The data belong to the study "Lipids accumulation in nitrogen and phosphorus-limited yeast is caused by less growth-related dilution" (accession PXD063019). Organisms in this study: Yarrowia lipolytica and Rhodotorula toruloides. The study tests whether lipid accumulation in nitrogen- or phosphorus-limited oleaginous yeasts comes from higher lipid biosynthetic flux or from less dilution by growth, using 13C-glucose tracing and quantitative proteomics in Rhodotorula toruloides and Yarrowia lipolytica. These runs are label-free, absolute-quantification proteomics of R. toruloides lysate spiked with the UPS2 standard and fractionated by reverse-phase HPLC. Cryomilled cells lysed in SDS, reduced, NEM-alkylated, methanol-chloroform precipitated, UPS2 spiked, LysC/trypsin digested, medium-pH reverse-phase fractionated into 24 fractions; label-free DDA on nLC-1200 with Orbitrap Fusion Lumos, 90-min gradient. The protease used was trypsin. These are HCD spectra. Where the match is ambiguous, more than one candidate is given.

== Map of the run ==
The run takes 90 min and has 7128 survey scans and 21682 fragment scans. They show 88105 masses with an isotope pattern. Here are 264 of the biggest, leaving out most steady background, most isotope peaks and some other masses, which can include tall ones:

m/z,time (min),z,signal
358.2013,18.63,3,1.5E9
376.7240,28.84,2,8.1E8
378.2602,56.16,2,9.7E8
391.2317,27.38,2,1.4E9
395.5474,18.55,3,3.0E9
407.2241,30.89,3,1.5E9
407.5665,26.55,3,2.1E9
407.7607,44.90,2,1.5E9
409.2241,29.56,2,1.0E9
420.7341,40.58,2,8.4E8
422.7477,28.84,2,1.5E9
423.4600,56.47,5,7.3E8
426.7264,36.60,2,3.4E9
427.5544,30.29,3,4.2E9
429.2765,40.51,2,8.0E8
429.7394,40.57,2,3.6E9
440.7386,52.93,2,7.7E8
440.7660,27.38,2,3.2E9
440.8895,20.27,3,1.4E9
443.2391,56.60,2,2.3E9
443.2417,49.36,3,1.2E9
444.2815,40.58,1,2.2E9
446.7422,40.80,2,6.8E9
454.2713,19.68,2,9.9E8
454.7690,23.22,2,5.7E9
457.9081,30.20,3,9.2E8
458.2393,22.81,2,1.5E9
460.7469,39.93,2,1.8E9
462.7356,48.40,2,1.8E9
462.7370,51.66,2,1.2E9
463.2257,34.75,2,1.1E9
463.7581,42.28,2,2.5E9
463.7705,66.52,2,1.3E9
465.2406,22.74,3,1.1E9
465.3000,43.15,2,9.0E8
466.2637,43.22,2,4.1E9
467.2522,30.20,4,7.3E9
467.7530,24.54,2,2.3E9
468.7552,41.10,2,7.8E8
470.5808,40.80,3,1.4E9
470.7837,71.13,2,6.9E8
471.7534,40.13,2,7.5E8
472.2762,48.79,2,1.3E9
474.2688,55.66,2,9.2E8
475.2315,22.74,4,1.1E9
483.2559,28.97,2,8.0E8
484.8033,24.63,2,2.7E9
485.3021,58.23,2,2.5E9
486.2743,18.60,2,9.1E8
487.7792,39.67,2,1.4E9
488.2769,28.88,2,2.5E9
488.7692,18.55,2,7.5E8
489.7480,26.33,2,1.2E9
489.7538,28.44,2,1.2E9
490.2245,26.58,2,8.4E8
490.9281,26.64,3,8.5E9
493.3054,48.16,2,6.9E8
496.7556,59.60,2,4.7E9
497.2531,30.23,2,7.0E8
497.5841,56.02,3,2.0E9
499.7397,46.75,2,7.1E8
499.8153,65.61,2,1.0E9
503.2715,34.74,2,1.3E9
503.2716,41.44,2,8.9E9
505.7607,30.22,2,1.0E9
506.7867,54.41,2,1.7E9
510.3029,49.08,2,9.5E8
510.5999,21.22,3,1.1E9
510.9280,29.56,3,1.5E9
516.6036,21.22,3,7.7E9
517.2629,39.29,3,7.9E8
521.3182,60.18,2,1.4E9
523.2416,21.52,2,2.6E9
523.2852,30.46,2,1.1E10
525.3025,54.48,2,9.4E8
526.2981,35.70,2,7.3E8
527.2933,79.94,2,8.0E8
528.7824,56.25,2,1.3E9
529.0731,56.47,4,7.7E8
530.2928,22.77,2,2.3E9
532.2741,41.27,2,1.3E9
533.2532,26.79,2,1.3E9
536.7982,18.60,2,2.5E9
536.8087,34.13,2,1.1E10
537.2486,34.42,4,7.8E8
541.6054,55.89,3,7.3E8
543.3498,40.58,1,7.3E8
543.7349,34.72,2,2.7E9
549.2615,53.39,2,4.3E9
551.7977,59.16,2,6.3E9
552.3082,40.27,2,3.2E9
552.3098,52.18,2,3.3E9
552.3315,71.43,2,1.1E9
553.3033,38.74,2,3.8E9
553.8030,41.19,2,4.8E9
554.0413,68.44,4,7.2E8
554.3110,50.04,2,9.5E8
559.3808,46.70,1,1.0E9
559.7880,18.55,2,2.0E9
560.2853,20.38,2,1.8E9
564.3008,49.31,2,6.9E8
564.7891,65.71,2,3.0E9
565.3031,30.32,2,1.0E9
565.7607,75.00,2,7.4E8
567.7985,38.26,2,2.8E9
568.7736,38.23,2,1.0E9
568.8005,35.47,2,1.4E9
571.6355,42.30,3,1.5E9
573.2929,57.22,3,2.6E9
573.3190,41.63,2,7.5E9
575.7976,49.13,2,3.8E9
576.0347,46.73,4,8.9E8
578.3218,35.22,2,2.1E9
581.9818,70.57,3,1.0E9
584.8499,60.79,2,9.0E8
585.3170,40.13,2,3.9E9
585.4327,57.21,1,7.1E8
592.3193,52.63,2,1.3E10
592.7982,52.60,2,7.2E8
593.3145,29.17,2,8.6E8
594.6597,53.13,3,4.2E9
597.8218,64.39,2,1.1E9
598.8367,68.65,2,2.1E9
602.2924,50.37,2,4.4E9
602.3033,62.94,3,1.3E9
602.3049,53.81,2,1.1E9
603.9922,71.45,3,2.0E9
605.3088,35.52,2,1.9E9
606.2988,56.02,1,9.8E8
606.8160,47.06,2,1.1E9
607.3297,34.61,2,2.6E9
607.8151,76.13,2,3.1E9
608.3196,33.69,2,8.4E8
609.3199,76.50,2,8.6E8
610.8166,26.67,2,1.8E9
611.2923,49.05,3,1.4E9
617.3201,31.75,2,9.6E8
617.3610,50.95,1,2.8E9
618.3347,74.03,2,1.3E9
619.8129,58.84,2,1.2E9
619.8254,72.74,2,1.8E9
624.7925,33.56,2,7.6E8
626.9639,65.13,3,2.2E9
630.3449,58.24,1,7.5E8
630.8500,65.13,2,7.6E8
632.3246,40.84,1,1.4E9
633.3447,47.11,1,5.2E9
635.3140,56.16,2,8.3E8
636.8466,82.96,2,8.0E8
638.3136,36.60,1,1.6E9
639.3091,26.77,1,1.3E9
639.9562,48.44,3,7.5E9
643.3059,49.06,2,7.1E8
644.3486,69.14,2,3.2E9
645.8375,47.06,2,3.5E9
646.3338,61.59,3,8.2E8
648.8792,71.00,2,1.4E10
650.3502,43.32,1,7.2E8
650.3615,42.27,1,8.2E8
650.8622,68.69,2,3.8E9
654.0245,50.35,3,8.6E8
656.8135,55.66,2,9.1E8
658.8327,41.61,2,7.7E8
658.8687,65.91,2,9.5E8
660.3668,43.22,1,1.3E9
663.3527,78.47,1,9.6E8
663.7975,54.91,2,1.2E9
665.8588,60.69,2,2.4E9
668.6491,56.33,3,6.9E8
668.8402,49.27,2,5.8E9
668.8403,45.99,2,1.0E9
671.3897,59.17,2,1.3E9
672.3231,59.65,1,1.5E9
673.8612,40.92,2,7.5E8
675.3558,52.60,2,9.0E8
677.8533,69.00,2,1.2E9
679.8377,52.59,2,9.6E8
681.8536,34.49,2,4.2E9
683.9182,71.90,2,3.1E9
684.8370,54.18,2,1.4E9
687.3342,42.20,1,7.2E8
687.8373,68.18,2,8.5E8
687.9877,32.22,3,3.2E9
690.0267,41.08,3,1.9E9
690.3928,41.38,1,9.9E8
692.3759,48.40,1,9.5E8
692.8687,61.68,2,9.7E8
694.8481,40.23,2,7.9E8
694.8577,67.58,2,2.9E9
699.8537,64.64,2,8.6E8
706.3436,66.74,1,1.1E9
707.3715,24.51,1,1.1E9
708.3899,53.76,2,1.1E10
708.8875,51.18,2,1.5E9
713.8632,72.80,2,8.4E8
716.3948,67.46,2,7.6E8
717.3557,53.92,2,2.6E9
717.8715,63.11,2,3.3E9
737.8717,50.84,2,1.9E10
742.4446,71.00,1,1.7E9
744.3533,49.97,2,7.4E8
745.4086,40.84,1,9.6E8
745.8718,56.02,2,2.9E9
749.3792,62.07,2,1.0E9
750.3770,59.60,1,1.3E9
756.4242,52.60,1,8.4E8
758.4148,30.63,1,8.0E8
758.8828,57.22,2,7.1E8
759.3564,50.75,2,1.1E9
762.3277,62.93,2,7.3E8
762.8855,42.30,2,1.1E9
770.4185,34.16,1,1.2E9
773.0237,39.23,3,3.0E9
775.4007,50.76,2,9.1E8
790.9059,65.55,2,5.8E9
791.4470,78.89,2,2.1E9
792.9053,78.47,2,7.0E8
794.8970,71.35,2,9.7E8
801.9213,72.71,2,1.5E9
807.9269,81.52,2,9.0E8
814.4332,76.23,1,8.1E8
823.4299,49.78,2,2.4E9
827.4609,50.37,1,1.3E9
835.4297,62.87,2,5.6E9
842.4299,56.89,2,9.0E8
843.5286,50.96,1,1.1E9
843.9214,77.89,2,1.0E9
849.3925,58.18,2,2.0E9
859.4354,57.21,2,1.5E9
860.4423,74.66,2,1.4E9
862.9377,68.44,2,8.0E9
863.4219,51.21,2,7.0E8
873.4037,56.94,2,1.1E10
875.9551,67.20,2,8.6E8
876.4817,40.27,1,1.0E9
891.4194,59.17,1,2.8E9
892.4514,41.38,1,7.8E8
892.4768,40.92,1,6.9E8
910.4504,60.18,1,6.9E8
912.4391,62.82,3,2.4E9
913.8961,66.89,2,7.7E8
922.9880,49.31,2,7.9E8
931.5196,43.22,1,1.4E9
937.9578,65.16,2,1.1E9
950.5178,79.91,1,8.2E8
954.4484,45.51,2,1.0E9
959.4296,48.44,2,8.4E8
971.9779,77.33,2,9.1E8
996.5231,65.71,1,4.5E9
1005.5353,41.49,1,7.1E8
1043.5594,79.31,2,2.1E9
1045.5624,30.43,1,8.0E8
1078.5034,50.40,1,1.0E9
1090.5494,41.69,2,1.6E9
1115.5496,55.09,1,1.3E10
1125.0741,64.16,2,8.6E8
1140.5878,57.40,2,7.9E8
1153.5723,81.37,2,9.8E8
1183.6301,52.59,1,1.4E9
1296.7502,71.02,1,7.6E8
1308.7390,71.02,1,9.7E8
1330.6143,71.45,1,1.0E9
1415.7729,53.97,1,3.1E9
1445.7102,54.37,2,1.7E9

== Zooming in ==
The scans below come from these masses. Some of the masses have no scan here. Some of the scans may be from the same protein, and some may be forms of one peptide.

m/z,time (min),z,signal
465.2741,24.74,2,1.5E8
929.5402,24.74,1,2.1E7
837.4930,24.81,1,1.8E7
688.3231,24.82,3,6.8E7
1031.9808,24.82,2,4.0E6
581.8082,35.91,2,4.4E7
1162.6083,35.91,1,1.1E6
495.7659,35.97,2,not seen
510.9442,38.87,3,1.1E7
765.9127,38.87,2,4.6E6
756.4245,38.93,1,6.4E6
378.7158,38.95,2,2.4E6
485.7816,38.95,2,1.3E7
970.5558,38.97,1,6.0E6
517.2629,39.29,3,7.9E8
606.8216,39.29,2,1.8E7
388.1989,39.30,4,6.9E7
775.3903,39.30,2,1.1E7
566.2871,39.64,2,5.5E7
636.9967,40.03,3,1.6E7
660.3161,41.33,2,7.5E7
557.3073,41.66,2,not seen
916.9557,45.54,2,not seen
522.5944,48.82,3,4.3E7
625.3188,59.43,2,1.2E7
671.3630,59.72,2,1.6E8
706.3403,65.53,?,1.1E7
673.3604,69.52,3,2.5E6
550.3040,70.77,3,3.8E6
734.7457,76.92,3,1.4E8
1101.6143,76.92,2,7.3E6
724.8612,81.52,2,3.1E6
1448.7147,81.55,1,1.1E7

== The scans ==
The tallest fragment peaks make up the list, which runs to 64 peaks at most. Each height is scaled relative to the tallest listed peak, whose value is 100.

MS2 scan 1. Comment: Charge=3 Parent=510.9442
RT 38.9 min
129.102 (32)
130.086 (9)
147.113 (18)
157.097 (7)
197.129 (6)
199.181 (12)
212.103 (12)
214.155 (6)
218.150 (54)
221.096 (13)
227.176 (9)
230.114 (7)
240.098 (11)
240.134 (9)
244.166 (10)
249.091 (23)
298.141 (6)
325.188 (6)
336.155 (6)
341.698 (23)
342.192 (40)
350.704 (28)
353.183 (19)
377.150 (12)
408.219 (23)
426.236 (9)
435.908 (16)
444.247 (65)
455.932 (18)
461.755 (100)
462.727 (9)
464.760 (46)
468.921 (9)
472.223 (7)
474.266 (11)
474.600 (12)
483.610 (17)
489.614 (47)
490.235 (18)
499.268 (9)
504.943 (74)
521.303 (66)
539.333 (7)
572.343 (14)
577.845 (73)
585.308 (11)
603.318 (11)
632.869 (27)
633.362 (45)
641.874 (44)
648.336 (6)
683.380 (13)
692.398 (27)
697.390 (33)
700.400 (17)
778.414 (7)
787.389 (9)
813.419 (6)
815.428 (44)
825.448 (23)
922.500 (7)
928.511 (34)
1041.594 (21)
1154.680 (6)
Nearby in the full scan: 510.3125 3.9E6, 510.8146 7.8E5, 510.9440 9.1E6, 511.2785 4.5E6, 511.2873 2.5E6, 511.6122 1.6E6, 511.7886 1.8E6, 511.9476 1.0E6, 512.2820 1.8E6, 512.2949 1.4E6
Peak identities: 129.102: y1-H2O; 130.086: y1-NH3; 147.113: y1; 199.181: internal-LL-CO; 212.103: internal-TQ-H2O; 218.150: y2; 221.096: a2; 227.176: internal-LL; 230.114: internal-TQ; 249.091: b2; 298.141: internal-PEA; 341.698: y6-H2O^2; 342.192: y6-NH3^2; 350.704: y6^2; 377.150: b3; 408.219: y7^2; 426.236: y4-H2O; 444.247: y4; 464.760: y8^2; 472.223: b4-H2O; 489.614: precursor-CH4SO^3; 490.235: b4; 504.943: precursor-H2O^3; 521.303: y9^2; 572.343: y5; 577.845: y10^2; 585.308: b5-H2O; 603.318: b5; 632.869: y11-H2O^2; 633.362: y11-NH3^2; 641.874: y11^2; 648.336: b11-H2O^2; 683.380: y6-NH3; 692.398: y12^2; 700.400: y6; 813.419: b7-H2O; 815.428: y7; 928.511: y8; 1041.594: y9; 1154.680: y10
ID: M[+15.9949]TQLLLDQKPEAK (very strong, 99%)

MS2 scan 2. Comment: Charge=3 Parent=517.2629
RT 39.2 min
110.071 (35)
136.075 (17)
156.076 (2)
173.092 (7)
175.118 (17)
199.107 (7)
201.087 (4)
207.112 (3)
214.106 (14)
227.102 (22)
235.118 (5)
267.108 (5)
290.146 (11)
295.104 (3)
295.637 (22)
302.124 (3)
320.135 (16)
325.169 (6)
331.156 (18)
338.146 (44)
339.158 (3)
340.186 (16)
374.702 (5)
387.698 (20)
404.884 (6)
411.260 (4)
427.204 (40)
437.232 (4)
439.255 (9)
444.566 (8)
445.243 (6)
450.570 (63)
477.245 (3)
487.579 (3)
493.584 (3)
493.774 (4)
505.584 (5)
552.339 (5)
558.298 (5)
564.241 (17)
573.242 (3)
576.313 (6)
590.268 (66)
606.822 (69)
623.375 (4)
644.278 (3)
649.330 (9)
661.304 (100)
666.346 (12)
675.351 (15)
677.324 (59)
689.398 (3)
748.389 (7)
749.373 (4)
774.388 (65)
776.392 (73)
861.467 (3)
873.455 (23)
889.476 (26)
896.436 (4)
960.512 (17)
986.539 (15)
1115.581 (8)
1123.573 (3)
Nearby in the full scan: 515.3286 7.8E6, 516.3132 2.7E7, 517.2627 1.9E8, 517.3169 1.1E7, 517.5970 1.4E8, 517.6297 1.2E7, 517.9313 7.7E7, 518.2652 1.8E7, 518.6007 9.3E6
Peak identities: 110.071: immonium H; 136.075: immonium Y; 173.092: a2; 175.118: y1; 199.107: internal-PE-CO; 201.087: b2; 214.106: y3^2; 227.102: internal-PE; 235.118: internal-HP; 267.108: internal-EH; 290.146: y2; 295.637: y4^2; 320.135: b3-H2O; 331.156: y5^2; 338.146: b3; 340.186: internal-PEI; 387.698: y6^2; 404.884: y10^3; 427.204: y3; 437.232: y7^2; 439.255: internal-PEIV; 445.243: b8^2; 450.570: y11^3; 477.245: internal-HPEI; 493.584: y12^3; 493.774: y8^2; 552.339: internal-PEIVL; 558.298: y9^2; 564.241: b5; 573.242: y4-NH3; 590.268: y4; 606.822: y10^2; 623.375: internal-PEIVLA; 644.278: y5-NH3; 649.330: a6; 661.304: y5; 666.346: y11-H2O^2; 675.351: y11^2; 677.324: b6; 774.388: y6; 776.392: b7; 873.455: y7; 889.476: b8; 960.512: b9; 986.539: y8; 1115.581: y9; 1123.573: b10
ID: AEHPEIVLAYHDR (very strong, 99%)

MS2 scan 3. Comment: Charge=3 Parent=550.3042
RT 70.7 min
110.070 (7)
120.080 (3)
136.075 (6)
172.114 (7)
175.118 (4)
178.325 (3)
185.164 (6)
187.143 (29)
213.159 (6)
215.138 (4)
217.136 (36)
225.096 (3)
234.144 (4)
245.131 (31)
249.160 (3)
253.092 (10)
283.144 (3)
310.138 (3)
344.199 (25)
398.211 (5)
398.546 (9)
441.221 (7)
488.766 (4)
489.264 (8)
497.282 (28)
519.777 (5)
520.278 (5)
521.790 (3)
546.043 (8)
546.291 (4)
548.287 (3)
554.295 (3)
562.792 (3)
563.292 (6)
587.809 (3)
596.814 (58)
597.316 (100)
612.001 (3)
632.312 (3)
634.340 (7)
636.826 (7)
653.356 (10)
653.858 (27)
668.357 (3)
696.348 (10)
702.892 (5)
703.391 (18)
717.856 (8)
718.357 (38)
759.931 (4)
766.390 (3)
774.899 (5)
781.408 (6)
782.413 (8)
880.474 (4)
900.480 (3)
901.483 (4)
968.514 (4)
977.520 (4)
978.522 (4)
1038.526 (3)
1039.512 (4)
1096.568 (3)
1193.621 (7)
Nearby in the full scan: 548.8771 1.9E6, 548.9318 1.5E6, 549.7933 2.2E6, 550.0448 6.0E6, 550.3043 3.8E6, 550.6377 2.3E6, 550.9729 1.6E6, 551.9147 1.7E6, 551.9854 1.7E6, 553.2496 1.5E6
Peak identities: 110.070: immonium H; 120.080: immonium F; 175.118: y1; 217.136: a2; 245.131: b2; 344.199: b3; 497.282: y4; 519.777: y9^2; 520.278: y9^2 isotope; 548.287: y10^2; 587.809: y11-H2O^2; 596.814: y11^2; 634.340: y5; 653.356: y12^2; 702.892: y13^2; 781.408: y6; 880.474: y7
ID: MLVLPGASVFHPPQR (very strong, 99%)

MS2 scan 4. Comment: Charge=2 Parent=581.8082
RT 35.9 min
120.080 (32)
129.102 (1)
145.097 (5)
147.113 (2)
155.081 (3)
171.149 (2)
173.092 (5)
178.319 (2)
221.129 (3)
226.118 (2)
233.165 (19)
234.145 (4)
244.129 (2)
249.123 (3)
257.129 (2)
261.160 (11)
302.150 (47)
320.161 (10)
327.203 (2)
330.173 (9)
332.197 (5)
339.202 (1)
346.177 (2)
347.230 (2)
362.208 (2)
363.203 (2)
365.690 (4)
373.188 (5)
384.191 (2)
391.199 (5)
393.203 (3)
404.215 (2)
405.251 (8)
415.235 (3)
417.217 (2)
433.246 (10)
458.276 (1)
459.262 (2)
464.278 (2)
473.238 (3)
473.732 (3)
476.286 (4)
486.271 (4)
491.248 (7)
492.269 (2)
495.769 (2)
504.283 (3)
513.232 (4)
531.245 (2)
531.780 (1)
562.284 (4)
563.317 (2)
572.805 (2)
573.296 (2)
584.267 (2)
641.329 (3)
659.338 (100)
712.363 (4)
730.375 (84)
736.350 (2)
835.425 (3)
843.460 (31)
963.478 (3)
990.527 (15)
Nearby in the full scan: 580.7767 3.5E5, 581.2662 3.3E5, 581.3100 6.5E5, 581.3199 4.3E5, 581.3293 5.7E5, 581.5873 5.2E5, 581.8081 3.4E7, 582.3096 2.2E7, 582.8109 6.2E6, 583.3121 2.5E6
Peak identities: 120.080: immonium F; 129.102: y1-H2O; 145.097: a2; 147.113: y1; 155.081: b2-H2O; 173.092: b2; 221.129: internal-TF-CO; 233.165: internal-FI-CO; 249.123: internal-TF; 261.160: internal-FI; 302.150: b3-H2O; 320.161: b3; 330.173: y6^2; 332.197: internal-FIA; 362.208: internal-TFI; 365.690: y7^2; 384.191: internal-PASQ; 404.215: y3; 405.251: a4; 415.235: b4-H2O; 433.246: b4; 473.238: y4-H2O; 476.286: a5; 486.271: b5-H2O; 491.248: y4; 495.769: y9^2; 504.283: b5; 513.232: internal-PASQE; 562.284: y5; 572.805: precursor-H2O^2; 573.296: precursor-NH3^2; 641.329: y6-H2O; 659.338: y6; 712.363: y7-H2O; 730.375: y7; 843.460: y8; 990.527: y9
ID: ATFIAPASQEK (very strong, 99%)

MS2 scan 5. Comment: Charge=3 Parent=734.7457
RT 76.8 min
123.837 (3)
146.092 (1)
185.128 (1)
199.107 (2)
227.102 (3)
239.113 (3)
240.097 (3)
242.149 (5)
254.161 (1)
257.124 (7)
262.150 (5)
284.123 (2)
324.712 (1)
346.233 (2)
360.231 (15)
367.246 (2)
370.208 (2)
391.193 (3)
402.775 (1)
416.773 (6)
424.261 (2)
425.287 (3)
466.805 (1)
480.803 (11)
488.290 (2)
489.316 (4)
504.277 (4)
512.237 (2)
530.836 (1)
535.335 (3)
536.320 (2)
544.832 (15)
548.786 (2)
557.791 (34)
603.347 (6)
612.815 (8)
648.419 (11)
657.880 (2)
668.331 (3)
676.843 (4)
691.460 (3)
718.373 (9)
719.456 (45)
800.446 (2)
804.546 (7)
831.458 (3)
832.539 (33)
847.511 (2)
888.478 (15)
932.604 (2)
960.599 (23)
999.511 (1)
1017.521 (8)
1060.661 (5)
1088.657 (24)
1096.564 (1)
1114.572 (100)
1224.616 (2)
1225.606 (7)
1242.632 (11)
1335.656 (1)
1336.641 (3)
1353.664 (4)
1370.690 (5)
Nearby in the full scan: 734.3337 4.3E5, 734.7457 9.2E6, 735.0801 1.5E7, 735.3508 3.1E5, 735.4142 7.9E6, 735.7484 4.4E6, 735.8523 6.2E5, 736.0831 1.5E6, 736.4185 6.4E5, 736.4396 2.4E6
Peak identities: 185.128: internal-AL; 199.107: internal-PE-CO; 227.102: internal-PE; 242.149: internal-IQ; 254.161: b2; 257.124: internal-QQ; 262.150: y2; 284.123: internal-PEG; 324.712: b6^2; 360.231: b7^2; 367.246: b3; 370.208: internal-IQQ; 391.193: y3; 416.773: b8^2; 480.803: b9^2; 504.277: y4; 512.237: internal-PEGLD; 535.335: b5; 536.320: b10-NH3^2; 544.832: b10^2; 548.786: y10-H2O^2; 557.791: y10^2; 603.347: y5; 612.815: y11-H2O^2; 648.419: b6; 657.880: b12^2; 676.843: y12-H2O^2; 691.460: a7; 718.373: y6; 719.456: b7; 800.446: b15^2; 804.546: a8; 831.458: y7; 832.539: b8; 888.478: y8; 932.604: a9; 960.599: b9; 999.511: y9-H2O; 1017.521: y9; 1060.661: a10; 1088.657: b10; 1096.564: y10-H2O; 1114.572: y10; 1224.616: y11-H2O; 1225.606: y11-NH3; 1242.632: y11; 1353.664: y12-NH3; 1370.690: y12
ID: PRIPALAIQQPEGLDVLESR (very strong, 99%)

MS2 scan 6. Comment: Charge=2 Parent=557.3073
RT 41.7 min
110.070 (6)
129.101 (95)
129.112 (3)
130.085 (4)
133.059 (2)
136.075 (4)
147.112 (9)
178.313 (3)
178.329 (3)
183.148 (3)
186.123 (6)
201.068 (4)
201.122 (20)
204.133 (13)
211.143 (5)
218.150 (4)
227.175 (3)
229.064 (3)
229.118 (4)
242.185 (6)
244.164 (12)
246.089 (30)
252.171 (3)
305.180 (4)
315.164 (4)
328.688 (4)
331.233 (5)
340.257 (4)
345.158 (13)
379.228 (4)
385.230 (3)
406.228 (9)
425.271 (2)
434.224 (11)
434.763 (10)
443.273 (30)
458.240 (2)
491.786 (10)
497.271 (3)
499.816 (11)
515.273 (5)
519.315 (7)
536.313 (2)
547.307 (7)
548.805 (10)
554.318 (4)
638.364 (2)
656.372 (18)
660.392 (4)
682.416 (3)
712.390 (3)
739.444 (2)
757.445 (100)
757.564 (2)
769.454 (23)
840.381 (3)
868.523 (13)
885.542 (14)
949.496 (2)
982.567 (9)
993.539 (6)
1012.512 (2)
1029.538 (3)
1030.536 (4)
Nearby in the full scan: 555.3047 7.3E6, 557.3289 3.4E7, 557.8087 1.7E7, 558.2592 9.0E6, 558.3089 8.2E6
Peak identities: 110.070: immonium H; 129.101: y1-H2O; 130.085: y1-NH3; 147.112: y1; 229.064: b2-NH3; 246.089: b2; 305.180: y3; 328.688: y6^2; 345.158: b3; 385.230: y7^2; 406.228: y4; 434.763: y8^2; 458.240: b4; 491.786: y9^2; 519.315: y5; 638.364: y6-H2O; 656.372: y6; 769.454: y7; 868.523: y8; 949.496: b9-H2O; 982.567: y9
ID: MNVLHITGTK (very strong, 98%)
Probable co-eluting peptide: DIKPLITEGK, 2+, precursor 557.33. Ions: 204.133: y2; 229.118: b2; 434.224: y4; 547.307: y5; 660.392: y6; 757.445: y7; 885.542: y8

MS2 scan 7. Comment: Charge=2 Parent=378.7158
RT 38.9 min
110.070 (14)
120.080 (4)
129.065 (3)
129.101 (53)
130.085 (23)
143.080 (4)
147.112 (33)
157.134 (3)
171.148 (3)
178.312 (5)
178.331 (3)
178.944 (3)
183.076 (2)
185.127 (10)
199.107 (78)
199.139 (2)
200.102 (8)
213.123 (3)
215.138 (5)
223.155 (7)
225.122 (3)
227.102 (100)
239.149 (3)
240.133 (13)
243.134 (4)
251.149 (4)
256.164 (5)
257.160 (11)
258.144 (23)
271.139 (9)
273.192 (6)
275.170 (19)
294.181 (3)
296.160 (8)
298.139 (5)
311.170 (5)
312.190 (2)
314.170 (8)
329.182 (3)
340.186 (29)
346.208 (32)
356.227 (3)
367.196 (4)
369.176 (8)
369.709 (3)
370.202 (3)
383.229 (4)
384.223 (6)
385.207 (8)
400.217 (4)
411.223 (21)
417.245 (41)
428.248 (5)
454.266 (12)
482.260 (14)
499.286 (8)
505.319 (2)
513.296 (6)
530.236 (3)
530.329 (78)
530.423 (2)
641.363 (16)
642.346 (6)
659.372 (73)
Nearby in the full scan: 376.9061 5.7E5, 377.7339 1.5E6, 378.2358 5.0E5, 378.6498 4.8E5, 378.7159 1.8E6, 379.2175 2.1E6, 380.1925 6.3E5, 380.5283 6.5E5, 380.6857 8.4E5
Peak identities: 129.101: y1-H2O; 130.085: y1-NH3; 143.080: internal-AA; 147.112: y1; 157.134: internal-IA-CO; 185.127: internal-IA; 199.107: a2; 200.102: internal-AQ; 215.138: internal-EI-CO; 225.122: internal-EI-H2O; 227.102: b2; 243.134: internal-EI; 256.164: internal-IAA; 257.160: y2-H2O; 258.144: y2-NH3; 271.139: internal-AAQ; 275.170: y2; 296.160: internal-EIA-H2O; 312.190: a3; 314.170: internal-EIA; 329.182: y3-NH3; 340.186: b3; 346.208: y3; 369.709: precursor-H2O^2; 370.202: precursor-NH3^2; 383.229: a4; 384.223: internal-IAAQ; 385.207: internal-EIAA; 400.217: y4-NH3; 411.223: b4; 417.245: y4; 454.266: a5; 482.260: b5; 530.329: y5; 641.363: y6-H2O; 642.346: y6-NH3; 659.372: y6
ID: PEIAAQK (very strong, 99%)

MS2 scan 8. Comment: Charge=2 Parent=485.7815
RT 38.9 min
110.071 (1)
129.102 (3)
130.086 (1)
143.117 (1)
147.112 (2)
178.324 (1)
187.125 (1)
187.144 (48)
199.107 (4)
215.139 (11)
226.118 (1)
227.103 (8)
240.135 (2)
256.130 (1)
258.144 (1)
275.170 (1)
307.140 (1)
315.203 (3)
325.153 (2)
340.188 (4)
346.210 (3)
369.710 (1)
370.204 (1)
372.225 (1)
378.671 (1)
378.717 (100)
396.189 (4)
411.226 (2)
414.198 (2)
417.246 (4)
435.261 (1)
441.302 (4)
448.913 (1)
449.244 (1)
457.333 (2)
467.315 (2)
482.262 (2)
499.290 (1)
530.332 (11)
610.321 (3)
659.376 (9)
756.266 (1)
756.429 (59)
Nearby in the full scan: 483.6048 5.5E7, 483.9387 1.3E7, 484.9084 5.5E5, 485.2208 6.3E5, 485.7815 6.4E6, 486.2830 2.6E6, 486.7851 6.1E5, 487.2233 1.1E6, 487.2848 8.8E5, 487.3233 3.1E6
Relative to scan 7, the neutral mass is about 214.13 Da heavier. The two peak together, so the shorter may have broken off the longer in the ion source. The peaks in common include that scan's y1, y2, y3, y4, y5 and y6.
Peak identities: 129.102: y1-H2O; 130.086: y1-NH3; 147.112: y1; 187.144: a2; 199.107: internal-PE-CO; 215.139: b2; 227.103: internal-PE; 258.144: y2-NH3; 275.170: y2; 340.188: internal-LPE; 346.210: y3; 369.710: y7-H2O^2; 370.204: y7-NH3^2; 378.717: y7^2; 411.226: internal-PEIA; 417.246: y4; 435.261: y8^2; 482.262: internal-PEIAA; 530.332: y5; 610.321: internal-PEIAAQ; 659.376: y6; 756.429: y7
ID: TLPEIAAQK (very strong, 99%)

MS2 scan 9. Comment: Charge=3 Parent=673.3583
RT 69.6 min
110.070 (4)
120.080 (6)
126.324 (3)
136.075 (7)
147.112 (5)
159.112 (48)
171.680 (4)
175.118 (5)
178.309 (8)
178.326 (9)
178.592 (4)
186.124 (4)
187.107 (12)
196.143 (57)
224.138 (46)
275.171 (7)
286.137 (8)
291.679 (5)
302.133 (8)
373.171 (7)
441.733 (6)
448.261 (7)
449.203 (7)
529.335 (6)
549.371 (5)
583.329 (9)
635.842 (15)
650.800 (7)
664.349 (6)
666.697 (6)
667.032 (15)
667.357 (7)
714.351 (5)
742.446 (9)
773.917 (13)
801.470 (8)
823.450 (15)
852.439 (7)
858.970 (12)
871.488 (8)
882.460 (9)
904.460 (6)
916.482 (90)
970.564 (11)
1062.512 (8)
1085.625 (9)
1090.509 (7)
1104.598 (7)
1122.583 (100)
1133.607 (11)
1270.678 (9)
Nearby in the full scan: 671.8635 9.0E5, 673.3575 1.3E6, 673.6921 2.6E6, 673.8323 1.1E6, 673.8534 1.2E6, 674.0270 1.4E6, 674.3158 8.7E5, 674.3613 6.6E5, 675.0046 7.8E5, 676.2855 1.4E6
Peak identities: 110.070: immonium H; 136.075: immonium Y; 147.112: y1; 159.112: a2; 186.124: y2-H2O; 187.107: b2; 275.171: y3; 286.137: internal-VDA; 302.133: b3; 373.171: b4; 449.203: internal-DAVY; 635.842: y12^2; 667.357: precursor-H2O^3; 742.446: y8; 773.917: y14^2; 823.450: y15^2; 858.970: y16^2; 871.488: y9; 916.482: y17^2; 970.564: y10; 1270.678: y12
ID: SVDAVYIHYVEPVSLAAGK (very strong, 99%)

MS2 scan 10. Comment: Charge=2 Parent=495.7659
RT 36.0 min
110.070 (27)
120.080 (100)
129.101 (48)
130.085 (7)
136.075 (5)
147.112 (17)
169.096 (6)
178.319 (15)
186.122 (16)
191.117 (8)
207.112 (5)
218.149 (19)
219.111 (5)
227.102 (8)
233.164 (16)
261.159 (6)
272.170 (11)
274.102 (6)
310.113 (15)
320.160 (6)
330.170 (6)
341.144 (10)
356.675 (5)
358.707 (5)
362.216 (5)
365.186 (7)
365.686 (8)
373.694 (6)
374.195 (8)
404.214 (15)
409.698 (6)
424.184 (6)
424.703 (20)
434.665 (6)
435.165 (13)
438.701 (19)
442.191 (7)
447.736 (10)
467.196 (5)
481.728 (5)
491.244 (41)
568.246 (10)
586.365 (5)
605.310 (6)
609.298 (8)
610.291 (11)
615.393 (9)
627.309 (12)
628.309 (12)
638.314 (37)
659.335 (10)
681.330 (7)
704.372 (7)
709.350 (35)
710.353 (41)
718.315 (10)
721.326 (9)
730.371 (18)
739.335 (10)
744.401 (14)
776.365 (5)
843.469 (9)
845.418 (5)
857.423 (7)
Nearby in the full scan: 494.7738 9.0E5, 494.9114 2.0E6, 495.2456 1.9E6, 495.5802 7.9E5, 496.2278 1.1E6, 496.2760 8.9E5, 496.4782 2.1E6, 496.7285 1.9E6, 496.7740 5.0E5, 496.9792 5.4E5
Relative to scan 4, the neutral mass is about 172.08 Da lighter. Shared peaks include scan 4's y1, y3, y4, y6, y6^2, y7 and y7^2. Moved by the same mass: scan 4's b4 to 261.159 (b2 here).
Peak identities: 120.080: immonium F; 129.101: y1-H2O; 130.085: y1-NH3; 147.112: y1; 233.164: a2; 261.159: b2; 330.170: y6^2; 365.686: y7^2; 404.214: y3; 491.244: y4; 659.335: y6; 730.371: y7
ID: FIAPASQEK (very strong, 99%)

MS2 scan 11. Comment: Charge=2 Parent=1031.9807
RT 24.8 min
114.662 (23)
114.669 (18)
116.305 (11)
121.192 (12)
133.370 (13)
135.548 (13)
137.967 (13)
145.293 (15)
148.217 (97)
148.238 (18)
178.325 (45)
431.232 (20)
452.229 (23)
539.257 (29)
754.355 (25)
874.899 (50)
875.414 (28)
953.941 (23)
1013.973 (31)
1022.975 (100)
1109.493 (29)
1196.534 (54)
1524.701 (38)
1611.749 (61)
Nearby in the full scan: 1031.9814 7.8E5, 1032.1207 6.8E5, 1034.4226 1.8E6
Peak identities: 431.232: y3; 452.229: b5; 539.257: b6; 754.355: b9; 874.899: y17^2; 953.941: y19^2; 1022.975: precursor-H2O^2; 1109.493: y10; 1196.534: y11; 1524.701: y15; 1611.749: y16
ID: GVGTHSGGTISSMSASSQQQR (strong, 90%)

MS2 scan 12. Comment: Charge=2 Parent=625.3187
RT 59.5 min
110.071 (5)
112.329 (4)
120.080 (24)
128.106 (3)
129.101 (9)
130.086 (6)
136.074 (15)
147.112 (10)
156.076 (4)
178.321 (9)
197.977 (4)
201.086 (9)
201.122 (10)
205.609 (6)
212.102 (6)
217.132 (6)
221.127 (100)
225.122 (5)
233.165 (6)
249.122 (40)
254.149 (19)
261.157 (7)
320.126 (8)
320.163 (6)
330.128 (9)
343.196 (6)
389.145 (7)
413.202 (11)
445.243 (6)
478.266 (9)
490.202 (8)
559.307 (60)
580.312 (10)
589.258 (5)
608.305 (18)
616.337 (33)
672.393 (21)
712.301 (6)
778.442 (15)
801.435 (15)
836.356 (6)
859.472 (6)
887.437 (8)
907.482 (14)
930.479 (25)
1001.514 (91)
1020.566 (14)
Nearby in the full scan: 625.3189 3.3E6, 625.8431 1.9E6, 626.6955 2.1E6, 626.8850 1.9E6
Peak identities: 120.080: immonium F; 129.101: y1-H2O; 130.086: y1-NH3; 147.112: y1; 201.086: internal-AE; 201.122: internal-SL; 221.127: a2; 249.122: b2; 320.163: b3; 330.128: internal-AEE; 413.202: internal-PSLD; 559.307: y5; 672.393: y6; 801.435: y7; 930.479: y8; 1001.514: y9
ID: TFAEEIPSLDK (very strong, 99%)
Probable co-eluting peptide: QTLETIQAAFK, 2+, precursor 625.34. Ions: 343.196: b3; 778.442: y7; 907.482: y8; 1020.566: y9

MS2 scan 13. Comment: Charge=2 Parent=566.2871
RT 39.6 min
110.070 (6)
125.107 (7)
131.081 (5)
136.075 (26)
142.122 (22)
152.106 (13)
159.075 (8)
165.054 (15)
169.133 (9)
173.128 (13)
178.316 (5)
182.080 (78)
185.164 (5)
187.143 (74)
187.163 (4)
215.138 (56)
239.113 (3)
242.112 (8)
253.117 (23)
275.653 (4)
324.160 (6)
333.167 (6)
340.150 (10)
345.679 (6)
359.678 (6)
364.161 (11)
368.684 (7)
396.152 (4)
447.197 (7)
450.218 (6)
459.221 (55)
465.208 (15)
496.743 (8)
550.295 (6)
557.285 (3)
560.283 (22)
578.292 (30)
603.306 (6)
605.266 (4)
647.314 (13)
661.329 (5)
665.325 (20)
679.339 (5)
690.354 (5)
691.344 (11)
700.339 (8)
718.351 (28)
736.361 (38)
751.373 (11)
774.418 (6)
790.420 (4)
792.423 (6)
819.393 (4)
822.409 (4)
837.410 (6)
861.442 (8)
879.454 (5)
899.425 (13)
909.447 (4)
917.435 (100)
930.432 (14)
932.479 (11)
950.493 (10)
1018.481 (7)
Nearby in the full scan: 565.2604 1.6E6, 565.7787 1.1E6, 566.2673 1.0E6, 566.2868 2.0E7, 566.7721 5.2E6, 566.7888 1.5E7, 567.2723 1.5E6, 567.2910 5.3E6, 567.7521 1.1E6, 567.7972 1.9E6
Peak identities: 110.070: immonium H; 131.081: internal-SA-CO; 136.075: immonium Y; 159.075: internal-SA; 182.080: y1; 187.143: a2; 215.138: b2; 239.113: internal-HT; 253.117: y2; 340.150: y3; 364.161: internal-PEH; 450.218: y8-H2O^2; 459.221: y8^2; 465.208: internal-TPEH; 550.295: a5; 557.285: precursor-H2O^2; 560.283: b5-H2O; 578.292: b5; 661.329: b6-H2O; 665.325: internal-PEHTIS; 679.339: b6; 691.344: y6; 774.418: b7-H2O; 792.423: b7; 861.442: b8-H2O; 879.454: b8; 899.425: y8-H2O; 917.435: y8; 932.479: b9-H2O; 950.493: b9; 1018.481: y9
ID: LTPEHTISAY (very strong, 99%)

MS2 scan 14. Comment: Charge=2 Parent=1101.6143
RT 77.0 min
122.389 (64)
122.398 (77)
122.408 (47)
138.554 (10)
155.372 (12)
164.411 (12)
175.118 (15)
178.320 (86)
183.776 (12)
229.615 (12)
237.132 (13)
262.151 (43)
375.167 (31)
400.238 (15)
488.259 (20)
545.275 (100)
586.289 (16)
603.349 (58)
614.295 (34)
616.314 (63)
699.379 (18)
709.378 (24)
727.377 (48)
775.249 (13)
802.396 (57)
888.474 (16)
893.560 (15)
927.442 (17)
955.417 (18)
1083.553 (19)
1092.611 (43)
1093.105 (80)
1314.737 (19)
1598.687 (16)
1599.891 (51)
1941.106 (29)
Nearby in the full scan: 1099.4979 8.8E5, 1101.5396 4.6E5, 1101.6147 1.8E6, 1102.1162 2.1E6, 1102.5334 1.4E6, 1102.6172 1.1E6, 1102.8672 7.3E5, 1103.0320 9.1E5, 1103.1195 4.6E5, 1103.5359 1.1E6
Same neutral mass as scan 5, in a different charge state and at about the same time. The peaks in common include that scan's y2, y5 and y8.
Peak identities: 175.118: y1; 237.132: b2-NH3; 262.151: y2; 603.349: y5; 888.474: y8; 1092.611: precursor-H2O^2; 1093.105: precursor-NH3^2; 1314.737: b12; 1599.891: b15; 1941.106: b18
ID: PRIPALAIQQPEGLDVLESR (weak, 60%)

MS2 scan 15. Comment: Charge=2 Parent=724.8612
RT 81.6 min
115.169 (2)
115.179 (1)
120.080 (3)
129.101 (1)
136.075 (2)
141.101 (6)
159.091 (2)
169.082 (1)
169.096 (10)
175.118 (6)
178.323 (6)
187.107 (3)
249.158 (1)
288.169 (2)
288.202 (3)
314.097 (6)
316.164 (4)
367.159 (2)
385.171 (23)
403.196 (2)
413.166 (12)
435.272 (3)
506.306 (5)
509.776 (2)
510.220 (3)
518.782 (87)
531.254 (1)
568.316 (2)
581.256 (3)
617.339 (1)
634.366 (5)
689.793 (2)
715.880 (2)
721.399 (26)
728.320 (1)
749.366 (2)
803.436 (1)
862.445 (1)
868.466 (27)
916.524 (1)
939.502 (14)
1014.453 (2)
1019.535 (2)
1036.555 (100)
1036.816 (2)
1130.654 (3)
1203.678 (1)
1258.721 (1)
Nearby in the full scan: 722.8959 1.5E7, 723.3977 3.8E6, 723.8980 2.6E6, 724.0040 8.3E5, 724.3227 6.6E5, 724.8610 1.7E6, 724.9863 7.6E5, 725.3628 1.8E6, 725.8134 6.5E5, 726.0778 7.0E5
Peak identities: 120.080: immonium F; 141.101: internal-PA-CO; 169.096: internal-PA; 175.118: y1; 288.202: y2; 314.097: b3; 316.164: internal-PAF; 385.171: a4; 403.196: internal-PAFS; 413.166: b4; 435.272: y3; 506.306: y4; 509.776: y9-H2O^2; 510.220: b5; 518.782: y9^2; 531.254: internal-PAFSQ; 568.316: y10^2; 581.256: b6; 617.339: y5-NH3; 634.366: y5; 721.399: y6; 728.320: b7; 868.466: y7; 939.502: y8; 1014.453: b10; 1019.535: y9-NH3; 1036.555: y9
ID: [-17.0265]-QSDVPAFSQAFIR (very strong, 99%)

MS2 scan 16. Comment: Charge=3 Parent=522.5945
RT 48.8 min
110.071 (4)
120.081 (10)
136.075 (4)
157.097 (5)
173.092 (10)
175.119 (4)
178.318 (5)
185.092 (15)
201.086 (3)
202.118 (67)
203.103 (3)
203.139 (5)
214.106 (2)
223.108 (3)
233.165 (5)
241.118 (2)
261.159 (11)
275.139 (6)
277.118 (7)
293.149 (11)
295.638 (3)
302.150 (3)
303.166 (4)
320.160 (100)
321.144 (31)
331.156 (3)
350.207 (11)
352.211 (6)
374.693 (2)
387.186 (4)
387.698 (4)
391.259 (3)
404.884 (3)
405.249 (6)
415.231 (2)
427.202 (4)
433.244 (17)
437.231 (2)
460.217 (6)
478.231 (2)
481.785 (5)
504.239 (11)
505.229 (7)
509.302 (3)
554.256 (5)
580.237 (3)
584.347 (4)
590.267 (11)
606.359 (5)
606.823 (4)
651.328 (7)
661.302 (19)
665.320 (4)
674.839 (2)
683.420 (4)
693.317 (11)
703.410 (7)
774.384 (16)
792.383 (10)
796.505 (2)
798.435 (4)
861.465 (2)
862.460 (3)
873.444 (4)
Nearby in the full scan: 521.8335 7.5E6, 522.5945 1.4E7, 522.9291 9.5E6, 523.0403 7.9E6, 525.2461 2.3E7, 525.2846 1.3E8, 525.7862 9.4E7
Against scan 2, the neutral mass is about 15.99 Da heavier. Recurring here: scan 2's y5, y5^2, y6, y6^2, y7, y7^2, y10^2 and y10^3. Shifted by that mass: scan 2's b5 to 580.237, b6 to 693.317, b7 to 792.383.
Peak identities: 110.071: immonium H; 136.075: immonium Y; 173.092: a2; 175.119: y1; 201.086: b2; 214.106: y3^2; 295.638: y4^2; 331.156: y5^2; 387.698: y6^2; 404.884: y10^3; 427.202: y3; 437.231: y7^2; 580.237: b5; 590.267: y4; 606.823: y10^2; 661.302: y5; 665.320: a6; 674.839: y11-NH3^2; 693.317: b6; 774.384: y6; 792.383: b7; 873.444: y7
ID: AEH[+15.9949]PEIVLAYHDR (strong, 90%)

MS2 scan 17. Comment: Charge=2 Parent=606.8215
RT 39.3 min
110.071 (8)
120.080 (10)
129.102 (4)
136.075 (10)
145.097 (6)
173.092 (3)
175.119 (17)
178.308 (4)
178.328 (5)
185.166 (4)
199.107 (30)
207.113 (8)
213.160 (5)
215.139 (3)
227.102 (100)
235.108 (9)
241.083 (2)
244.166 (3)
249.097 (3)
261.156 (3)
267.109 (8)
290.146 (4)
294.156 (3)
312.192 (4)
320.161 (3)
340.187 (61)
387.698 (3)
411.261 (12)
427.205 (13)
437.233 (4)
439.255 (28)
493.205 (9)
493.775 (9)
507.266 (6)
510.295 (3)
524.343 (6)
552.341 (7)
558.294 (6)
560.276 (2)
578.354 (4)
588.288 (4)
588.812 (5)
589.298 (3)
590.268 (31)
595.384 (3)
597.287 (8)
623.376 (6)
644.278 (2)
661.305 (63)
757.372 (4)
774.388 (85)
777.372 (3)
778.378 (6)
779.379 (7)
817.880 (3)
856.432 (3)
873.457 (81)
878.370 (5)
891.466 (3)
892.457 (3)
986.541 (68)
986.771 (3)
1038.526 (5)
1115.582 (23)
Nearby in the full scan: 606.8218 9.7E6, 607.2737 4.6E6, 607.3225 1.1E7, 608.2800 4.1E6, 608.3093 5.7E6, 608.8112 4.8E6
Relative to scan 2, this peptide measures about 337.14 Da lighter. The two peak together, so the shorter may have broken off the longer in the ion source. The peaks in common include scan 2's y6, y6^2, y7, y7^2, y8, y8^2, y9 and y9^2. Shifted by that mass: that scan's b5 to 227.102 (b2 here), b6 to 340.187 (b3 here), b7 to 439.255 (b4 here), b8 to 552.341 (b5 here), b9 to 623.376 (b6 here).
Peak identities: 110.071: immonium H; 136.075: immonium Y; 175.119: y1; 185.166: internal-IV-CO; 199.107: a2; 207.113: internal-AY-CO; 213.160: internal-IV; 227.102: b2; 235.108: internal-AY; 290.146: y2; 312.192: a3; 340.187: b3; 387.698: y6^2; 411.261: a4; 427.205: y3; 437.233: y7^2; 439.255: b4; 493.775: y8^2; 524.343: a5; 552.341: b5; 558.294: y9^2; 590.268: y4; 595.384: a6; 623.376: b6; 644.278: y5-NH3; 661.305: y5; 774.388: y6; 856.432: y7-NH3; 873.457: y7; 986.541: y8; 1038.526: b9; 1115.582: y9
ID: PEIVLAYHDR (very strong, 99%)

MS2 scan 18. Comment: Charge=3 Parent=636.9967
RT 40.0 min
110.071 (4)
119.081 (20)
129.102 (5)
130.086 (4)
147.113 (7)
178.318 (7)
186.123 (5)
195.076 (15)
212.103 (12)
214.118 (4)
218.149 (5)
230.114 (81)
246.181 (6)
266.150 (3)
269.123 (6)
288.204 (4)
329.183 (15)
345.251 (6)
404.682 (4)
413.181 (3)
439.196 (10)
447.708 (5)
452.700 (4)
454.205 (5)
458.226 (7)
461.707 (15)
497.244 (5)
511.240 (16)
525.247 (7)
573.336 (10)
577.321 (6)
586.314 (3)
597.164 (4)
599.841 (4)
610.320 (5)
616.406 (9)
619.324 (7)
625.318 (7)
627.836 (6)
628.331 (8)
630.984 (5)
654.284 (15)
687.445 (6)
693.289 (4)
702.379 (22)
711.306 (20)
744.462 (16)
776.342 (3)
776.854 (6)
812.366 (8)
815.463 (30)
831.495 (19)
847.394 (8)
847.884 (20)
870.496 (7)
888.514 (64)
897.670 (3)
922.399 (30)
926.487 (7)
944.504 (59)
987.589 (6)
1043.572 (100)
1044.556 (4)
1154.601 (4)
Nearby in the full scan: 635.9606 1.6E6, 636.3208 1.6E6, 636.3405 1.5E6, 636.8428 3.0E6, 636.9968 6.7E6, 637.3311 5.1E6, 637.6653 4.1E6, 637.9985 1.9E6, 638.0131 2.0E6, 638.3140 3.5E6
Peak identities: 110.071: immonium H; 129.102: y1-H2O; 130.086: y1-NH3; 147.113: y1; 246.181: y2; 269.123: internal-GPN; 345.251: y3; 404.682: b9^2; 452.700: b10-H2O^2; 454.205: b5; 461.707: b10^2; 497.244: a6; 511.240: b11^2; 525.247: b6; 599.841: y13^2; 616.406: y6; 654.284: b7; 687.445: y7; 693.289: b8-H2O; 711.306: b8; 744.462: y8; 831.495: y9; 870.496: y10-H2O; 888.514: y10; 922.399: b10; 987.589: y11
ID: ASHSAAEGPNVGSGASAIVVK (very strong, 99%)
Probable co-eluting peptide: TQVELENQIAK, 2+, precursor 636.84. Ions: 218.149: y2; 230.114: b2; 329.183: b3; 458.226: b4; 573.336: y5; 702.379: y6; 815.463: y7; 944.504: y8; 1043.572: y9

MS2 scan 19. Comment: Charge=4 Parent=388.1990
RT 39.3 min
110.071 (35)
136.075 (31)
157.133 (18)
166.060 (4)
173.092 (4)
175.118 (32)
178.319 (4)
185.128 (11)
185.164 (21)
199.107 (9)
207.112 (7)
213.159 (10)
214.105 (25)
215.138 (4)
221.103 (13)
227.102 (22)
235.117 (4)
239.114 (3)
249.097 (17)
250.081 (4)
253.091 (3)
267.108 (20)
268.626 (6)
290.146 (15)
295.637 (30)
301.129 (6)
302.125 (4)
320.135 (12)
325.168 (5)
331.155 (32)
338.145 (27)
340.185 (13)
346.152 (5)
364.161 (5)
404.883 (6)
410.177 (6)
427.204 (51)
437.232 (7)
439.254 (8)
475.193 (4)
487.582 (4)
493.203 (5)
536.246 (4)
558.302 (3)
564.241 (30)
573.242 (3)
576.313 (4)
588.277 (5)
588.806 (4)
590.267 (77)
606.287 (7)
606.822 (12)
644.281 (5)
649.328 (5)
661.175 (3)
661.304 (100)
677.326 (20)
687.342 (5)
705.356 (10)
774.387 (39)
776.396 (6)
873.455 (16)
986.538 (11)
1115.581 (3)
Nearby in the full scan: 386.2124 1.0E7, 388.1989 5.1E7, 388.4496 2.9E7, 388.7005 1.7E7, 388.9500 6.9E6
Same neutral mass as scan 2, at another charge and at about the same time. The peaks in common include that scan's y5^2, y6, y7, y7^2, y8, y9, y10^2 and y10^3.
Peak identities: 110.071: immonium H; 136.075: immonium Y; 157.133: internal-LA-CO; 173.092: a2; 175.118: y1; 185.128: internal-LA; 185.164: internal-IV-CO; 199.107: internal-PE-CO; 213.159: internal-IV; 214.105: y3^2; 227.102: internal-PE; 235.117: internal-HP; 239.114: internal-EH-CO; 249.097: internal-EH-H2O; 253.091: internal-HD; 267.108: internal-EH; 290.146: y2; 295.637: y4^2; 301.129: internal-YH; 320.135: b3-H2O; 331.155: y5^2; 338.145: b3; 340.185: internal-PEI; 346.152: internal-EHP-H2O; 364.161: internal-EHP; 404.883: y10^3; 410.177: y3-NH3; 427.204: y3; 437.232: y7^2; 439.254: internal-PEIV; 493.203: internal-EHPE; 536.246: a5; 564.241: b5; 573.242: y4-NH3; 590.267: y4; 606.822: y10^2; 644.281: y5-NH3; 649.328: a6; 661.304: y5; 677.326: b6; 774.387: y6; 776.396: b7; 873.455: y7; 986.538: y8; 1115.581: y9
ID: AEHPEIVLAYHDR (very strong, 99%)

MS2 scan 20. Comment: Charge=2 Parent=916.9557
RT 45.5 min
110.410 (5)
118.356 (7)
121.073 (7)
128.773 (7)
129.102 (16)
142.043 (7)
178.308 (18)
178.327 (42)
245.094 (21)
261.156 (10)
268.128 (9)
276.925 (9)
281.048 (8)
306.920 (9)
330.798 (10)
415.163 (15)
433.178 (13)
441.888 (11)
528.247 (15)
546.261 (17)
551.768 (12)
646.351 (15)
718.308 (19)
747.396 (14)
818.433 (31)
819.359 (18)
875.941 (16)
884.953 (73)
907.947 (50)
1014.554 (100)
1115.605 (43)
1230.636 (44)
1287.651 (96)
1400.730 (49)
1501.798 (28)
Peak identities: 129.102: y1-H2O; 245.094: b2; 261.156: y2; 268.128: b3-CH4SO; 415.163: b4-H2O; 433.178: b4; 528.247: b5-H2O; 546.261: b5; 646.351: y6; 718.308: b7; 747.396: y7; 818.433: y8; 819.359: b8; 884.953: precursor-CH4SO^2; 907.947: precursor-H2O^2; 1014.554: y10; 1115.605: y11; 1230.636: y12; 1287.651: y13; 1400.730: y14; 1501.798: y15
ID: M[+15.9949]PSTLGDTPVATNSALNK (very strong, 99%)

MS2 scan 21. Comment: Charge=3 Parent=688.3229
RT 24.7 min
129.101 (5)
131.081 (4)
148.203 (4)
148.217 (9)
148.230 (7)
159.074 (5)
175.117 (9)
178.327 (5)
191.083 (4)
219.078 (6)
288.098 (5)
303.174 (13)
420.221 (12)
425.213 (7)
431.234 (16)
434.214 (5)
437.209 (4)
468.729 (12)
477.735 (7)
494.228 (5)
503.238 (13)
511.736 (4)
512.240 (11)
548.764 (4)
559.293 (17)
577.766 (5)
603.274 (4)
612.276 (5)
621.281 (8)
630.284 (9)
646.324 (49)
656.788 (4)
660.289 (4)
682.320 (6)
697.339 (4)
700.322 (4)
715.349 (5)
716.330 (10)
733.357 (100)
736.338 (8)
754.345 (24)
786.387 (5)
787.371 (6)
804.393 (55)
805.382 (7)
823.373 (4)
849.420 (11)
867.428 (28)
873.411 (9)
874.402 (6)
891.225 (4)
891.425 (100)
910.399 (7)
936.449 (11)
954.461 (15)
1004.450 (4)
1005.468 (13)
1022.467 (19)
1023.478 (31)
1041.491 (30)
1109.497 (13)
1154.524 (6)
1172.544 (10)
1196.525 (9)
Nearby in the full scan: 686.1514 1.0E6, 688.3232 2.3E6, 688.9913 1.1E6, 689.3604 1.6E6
Same neutral mass as scan 11, in a different charge state and at about the same time. The peaks in common include scan 11's b9, y3, y10 and y11.
Peak identities: 129.101: a2; 131.081: internal-GT-CO; 159.074: internal-GT; 175.117: y1; 191.083: internal-SM-CO; 219.078: internal-SM; 303.174: y2; 425.213: b10-H2O^2; 431.234: y3; 434.214: b10^2; 437.209: y8-H2O^2; 468.729: b11-H2O^2; 477.735: b11^2; 511.736: y9^2; 512.240: b12-H2O^2; 559.293: y4; 577.766: b13-H2O^2; 621.281: b14-H2O^2; 630.284: b14^2; 646.324: y5; 682.320: precursor-H2O^3; 700.322: b16-H2O^2; 715.349: y6-H2O; 716.330: y6-NH3; 733.357: y6; 736.338: b9-H2O; 754.345: b9; 786.387: y7-H2O; 787.371: y7-NH3; 804.393: y7; 849.420: b10-H2O; 867.428: b10; 873.411: y8-H2O; 874.402: y8-NH3; 891.425: y8; 936.449: b11-H2O; 954.461: b11; 1004.450: y9-H2O; 1022.467: y9; 1023.478: b12-H2O; 1041.491: b12; 1109.497: y10; 1154.524: b13-H2O; 1196.525: y11
ID: GVGTHSGGTISSMSASSQQQR (very strong, 99%)

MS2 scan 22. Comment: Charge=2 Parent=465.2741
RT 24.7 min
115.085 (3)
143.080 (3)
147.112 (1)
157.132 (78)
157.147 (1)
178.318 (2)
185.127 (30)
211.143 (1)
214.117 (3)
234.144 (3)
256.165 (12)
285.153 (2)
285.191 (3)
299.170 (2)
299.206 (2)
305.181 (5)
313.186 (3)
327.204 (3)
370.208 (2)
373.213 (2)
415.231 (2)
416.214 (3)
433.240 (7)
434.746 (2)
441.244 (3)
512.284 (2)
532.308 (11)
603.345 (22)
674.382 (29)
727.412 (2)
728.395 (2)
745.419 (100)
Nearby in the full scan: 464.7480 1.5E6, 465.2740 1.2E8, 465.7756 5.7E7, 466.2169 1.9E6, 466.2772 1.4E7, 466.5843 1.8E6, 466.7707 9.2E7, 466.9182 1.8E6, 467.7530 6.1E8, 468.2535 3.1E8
Peak identities: 115.085: internal-AA-CO; 143.080: internal-AA; 147.112: y1; 157.132: a2; 185.127: b2; 214.117: internal-AAA; 234.144: y2; 256.165: b3; 299.170: internal-AVQ; 299.206: a4; 305.181: y3; 313.186: internal-AAAV; 327.204: b4; 370.208: internal-AAVQ; 373.213: y8^2; 415.231: y4-H2O; 416.214: y4-NH3; 433.240: y4; 532.308: y5; 603.345: y6; 674.382: y7; 727.412: y8-H2O; 728.395: y8-NH3; 745.419: y8
ID: AIAAAVQASK (very strong, 99%)

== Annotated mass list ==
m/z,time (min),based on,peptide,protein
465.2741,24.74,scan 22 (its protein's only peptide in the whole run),AIAAAVQASK,FGENESH: predicted gene_6.413 protein (A0A0K3CGG2) (rests on one peptide)
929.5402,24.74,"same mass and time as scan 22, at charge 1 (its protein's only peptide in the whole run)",AIAAAVQASK,FGENESH: predicted gene_6.413 protein (A0A0K3CGG2) (rests on one peptide)
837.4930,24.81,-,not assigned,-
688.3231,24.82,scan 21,GVGTHSGGTISSMSASSQQQR,CDC24 calponin (A0A0K3CT66)
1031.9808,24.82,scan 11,GVGTHSGGTISSMSASSQQQR,CDC24 calponin (A0A0K3CT66)
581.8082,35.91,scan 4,ATFIAPASQEK,Phosphoribosylformylglycinamidine synthase (A0A0K3CGM3)
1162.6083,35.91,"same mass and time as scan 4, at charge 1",ATFIAPASQEK,Phosphoribosylformylglycinamidine synthase (A0A0K3CGM3)
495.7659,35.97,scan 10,FIAPASQEK,Phosphoribosylformylglycinamidine synthase (A0A0K3CGM3)
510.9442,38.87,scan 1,M[+15.9949]TQLLLDQKPEAK,Phosphoribosylformylglycinamidine synthase (A0A0K3CGM3)
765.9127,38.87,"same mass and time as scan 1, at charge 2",M[+15.9949]TQLLLDQKPEAK,Phosphoribosylformylglycinamidine synthase (A0A0K3CGM3)
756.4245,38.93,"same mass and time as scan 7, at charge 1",PEIAAQK,Folylpolyglutamate synthase (A0A2T0A8V6)
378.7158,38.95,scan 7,PEIAAQK,Folylpolyglutamate synthase (A0A2T0A8V6)
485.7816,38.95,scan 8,TLPEIAAQK,Folylpolyglutamate synthase (A0A2T0A8V6)
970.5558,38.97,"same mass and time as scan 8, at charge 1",TLPEIAAQK,Folylpolyglutamate synthase (A0A2T0A8V6)
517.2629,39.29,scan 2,AEHPEIVLAYHDR,Phosphoribosylformylglycinamidine synthase (A0A0K3CGM3)
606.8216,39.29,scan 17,PEIVLAYHDR,Phosphoribosylformylglycinamidine synthase (A0A0K3CGM3)
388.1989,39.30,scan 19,AEHPEIVLAYHDR,Phosphoribosylformylglycinamidine synthase (A0A0K3CGM3)
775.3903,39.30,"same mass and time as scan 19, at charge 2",AEHPEIVLAYHDR,Phosphoribosylformylglycinamidine synthase (A0A0K3CGM3)
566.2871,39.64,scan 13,LTPEHTISAY,Phosphoribosylformylglycinamidine synthase (A0A0K3CGM3)
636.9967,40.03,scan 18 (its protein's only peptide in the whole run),ASHSAAEGPNVGSGASAIVVK,Anaphase-promoting complex subunit 4 (A0A0K3CPB4) (rests on one peptide)
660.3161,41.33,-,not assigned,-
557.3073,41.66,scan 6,MNVLHITGTK,Folylpolyglutamate synthase (A0A2T0A8V6)
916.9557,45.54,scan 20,M[+15.9949]PSTLGDTPVATNSALNK,CDC24 calponin (A0A0K3CT66)
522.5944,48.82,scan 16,AEH[+15.9949]PEIVLAYHDR,Phosphoribosylformylglycinamidine synthase (A0A0K3CGM3)
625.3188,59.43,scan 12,TFAEEIPSLDK,Phosphoribosylformylglycinamidine synthase (A0A0K3CGM3)
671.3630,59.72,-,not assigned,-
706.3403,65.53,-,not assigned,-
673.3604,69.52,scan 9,SVDAVYIHYVEPVSLAAGK,Phosphoribosylformylglycinamidine synthase (A0A0K3CGM3)
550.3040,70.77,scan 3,MLVLPGASVFHPPQR,Phosphoribosylformylglycinamidine synthase (A0A0K3CGM3)
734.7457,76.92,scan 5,PRIPALAIQQPEGLDVLESR,Folylpolyglutamate synthase (A0A2T0A8V6)
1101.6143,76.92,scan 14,PRIPALAIQQPEGLDVLESR (uncertain),"Folylpolyglutamate synthase (A0A2T0A8V6), if the peptide is right"
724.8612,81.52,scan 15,[-17.0265]-QSDVPAFSQAFIR,Phosphoribosylformylglycinamidine synthase (A0A0K3CGM3)
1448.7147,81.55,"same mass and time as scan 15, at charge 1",[-17.0265]-QSDVPAFSQAFIR,Phosphoribosylformylglycinamidine synthase (A0A0K3CGM3)

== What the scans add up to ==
- Scans 1, 2, 3, 4, 9, 10, 12, 13, 15, 16, 17 and 19: 10 peptides of Phosphoribosylformylglycinamidine synthase (FGENESH: predicted gene_6.483, A0A0K3CGM3). These scans cover residues 1-15, 31-49, 157-169, 276-285, 424-434, 931-943, 993-1005 and 1274-1284 of its 1370 residues.
- Scans 5, 6, 7 and 8: 4 peptides of Folylpolyglutamate synthase (AAT19DRAFT_14803, A0A2T0A8V6). These scans cover residues 76-85, 221-229 and 235-254 of its 548 residues. Scan 14 may belong here too.
- Scans 11, 20 and 21: 2 peptides of CDC24 calponin (FGENESH: predicted gene_13.107, A0A0K3CT66). These scans cover residues 90-107 and 933-953 of its 1099 residues.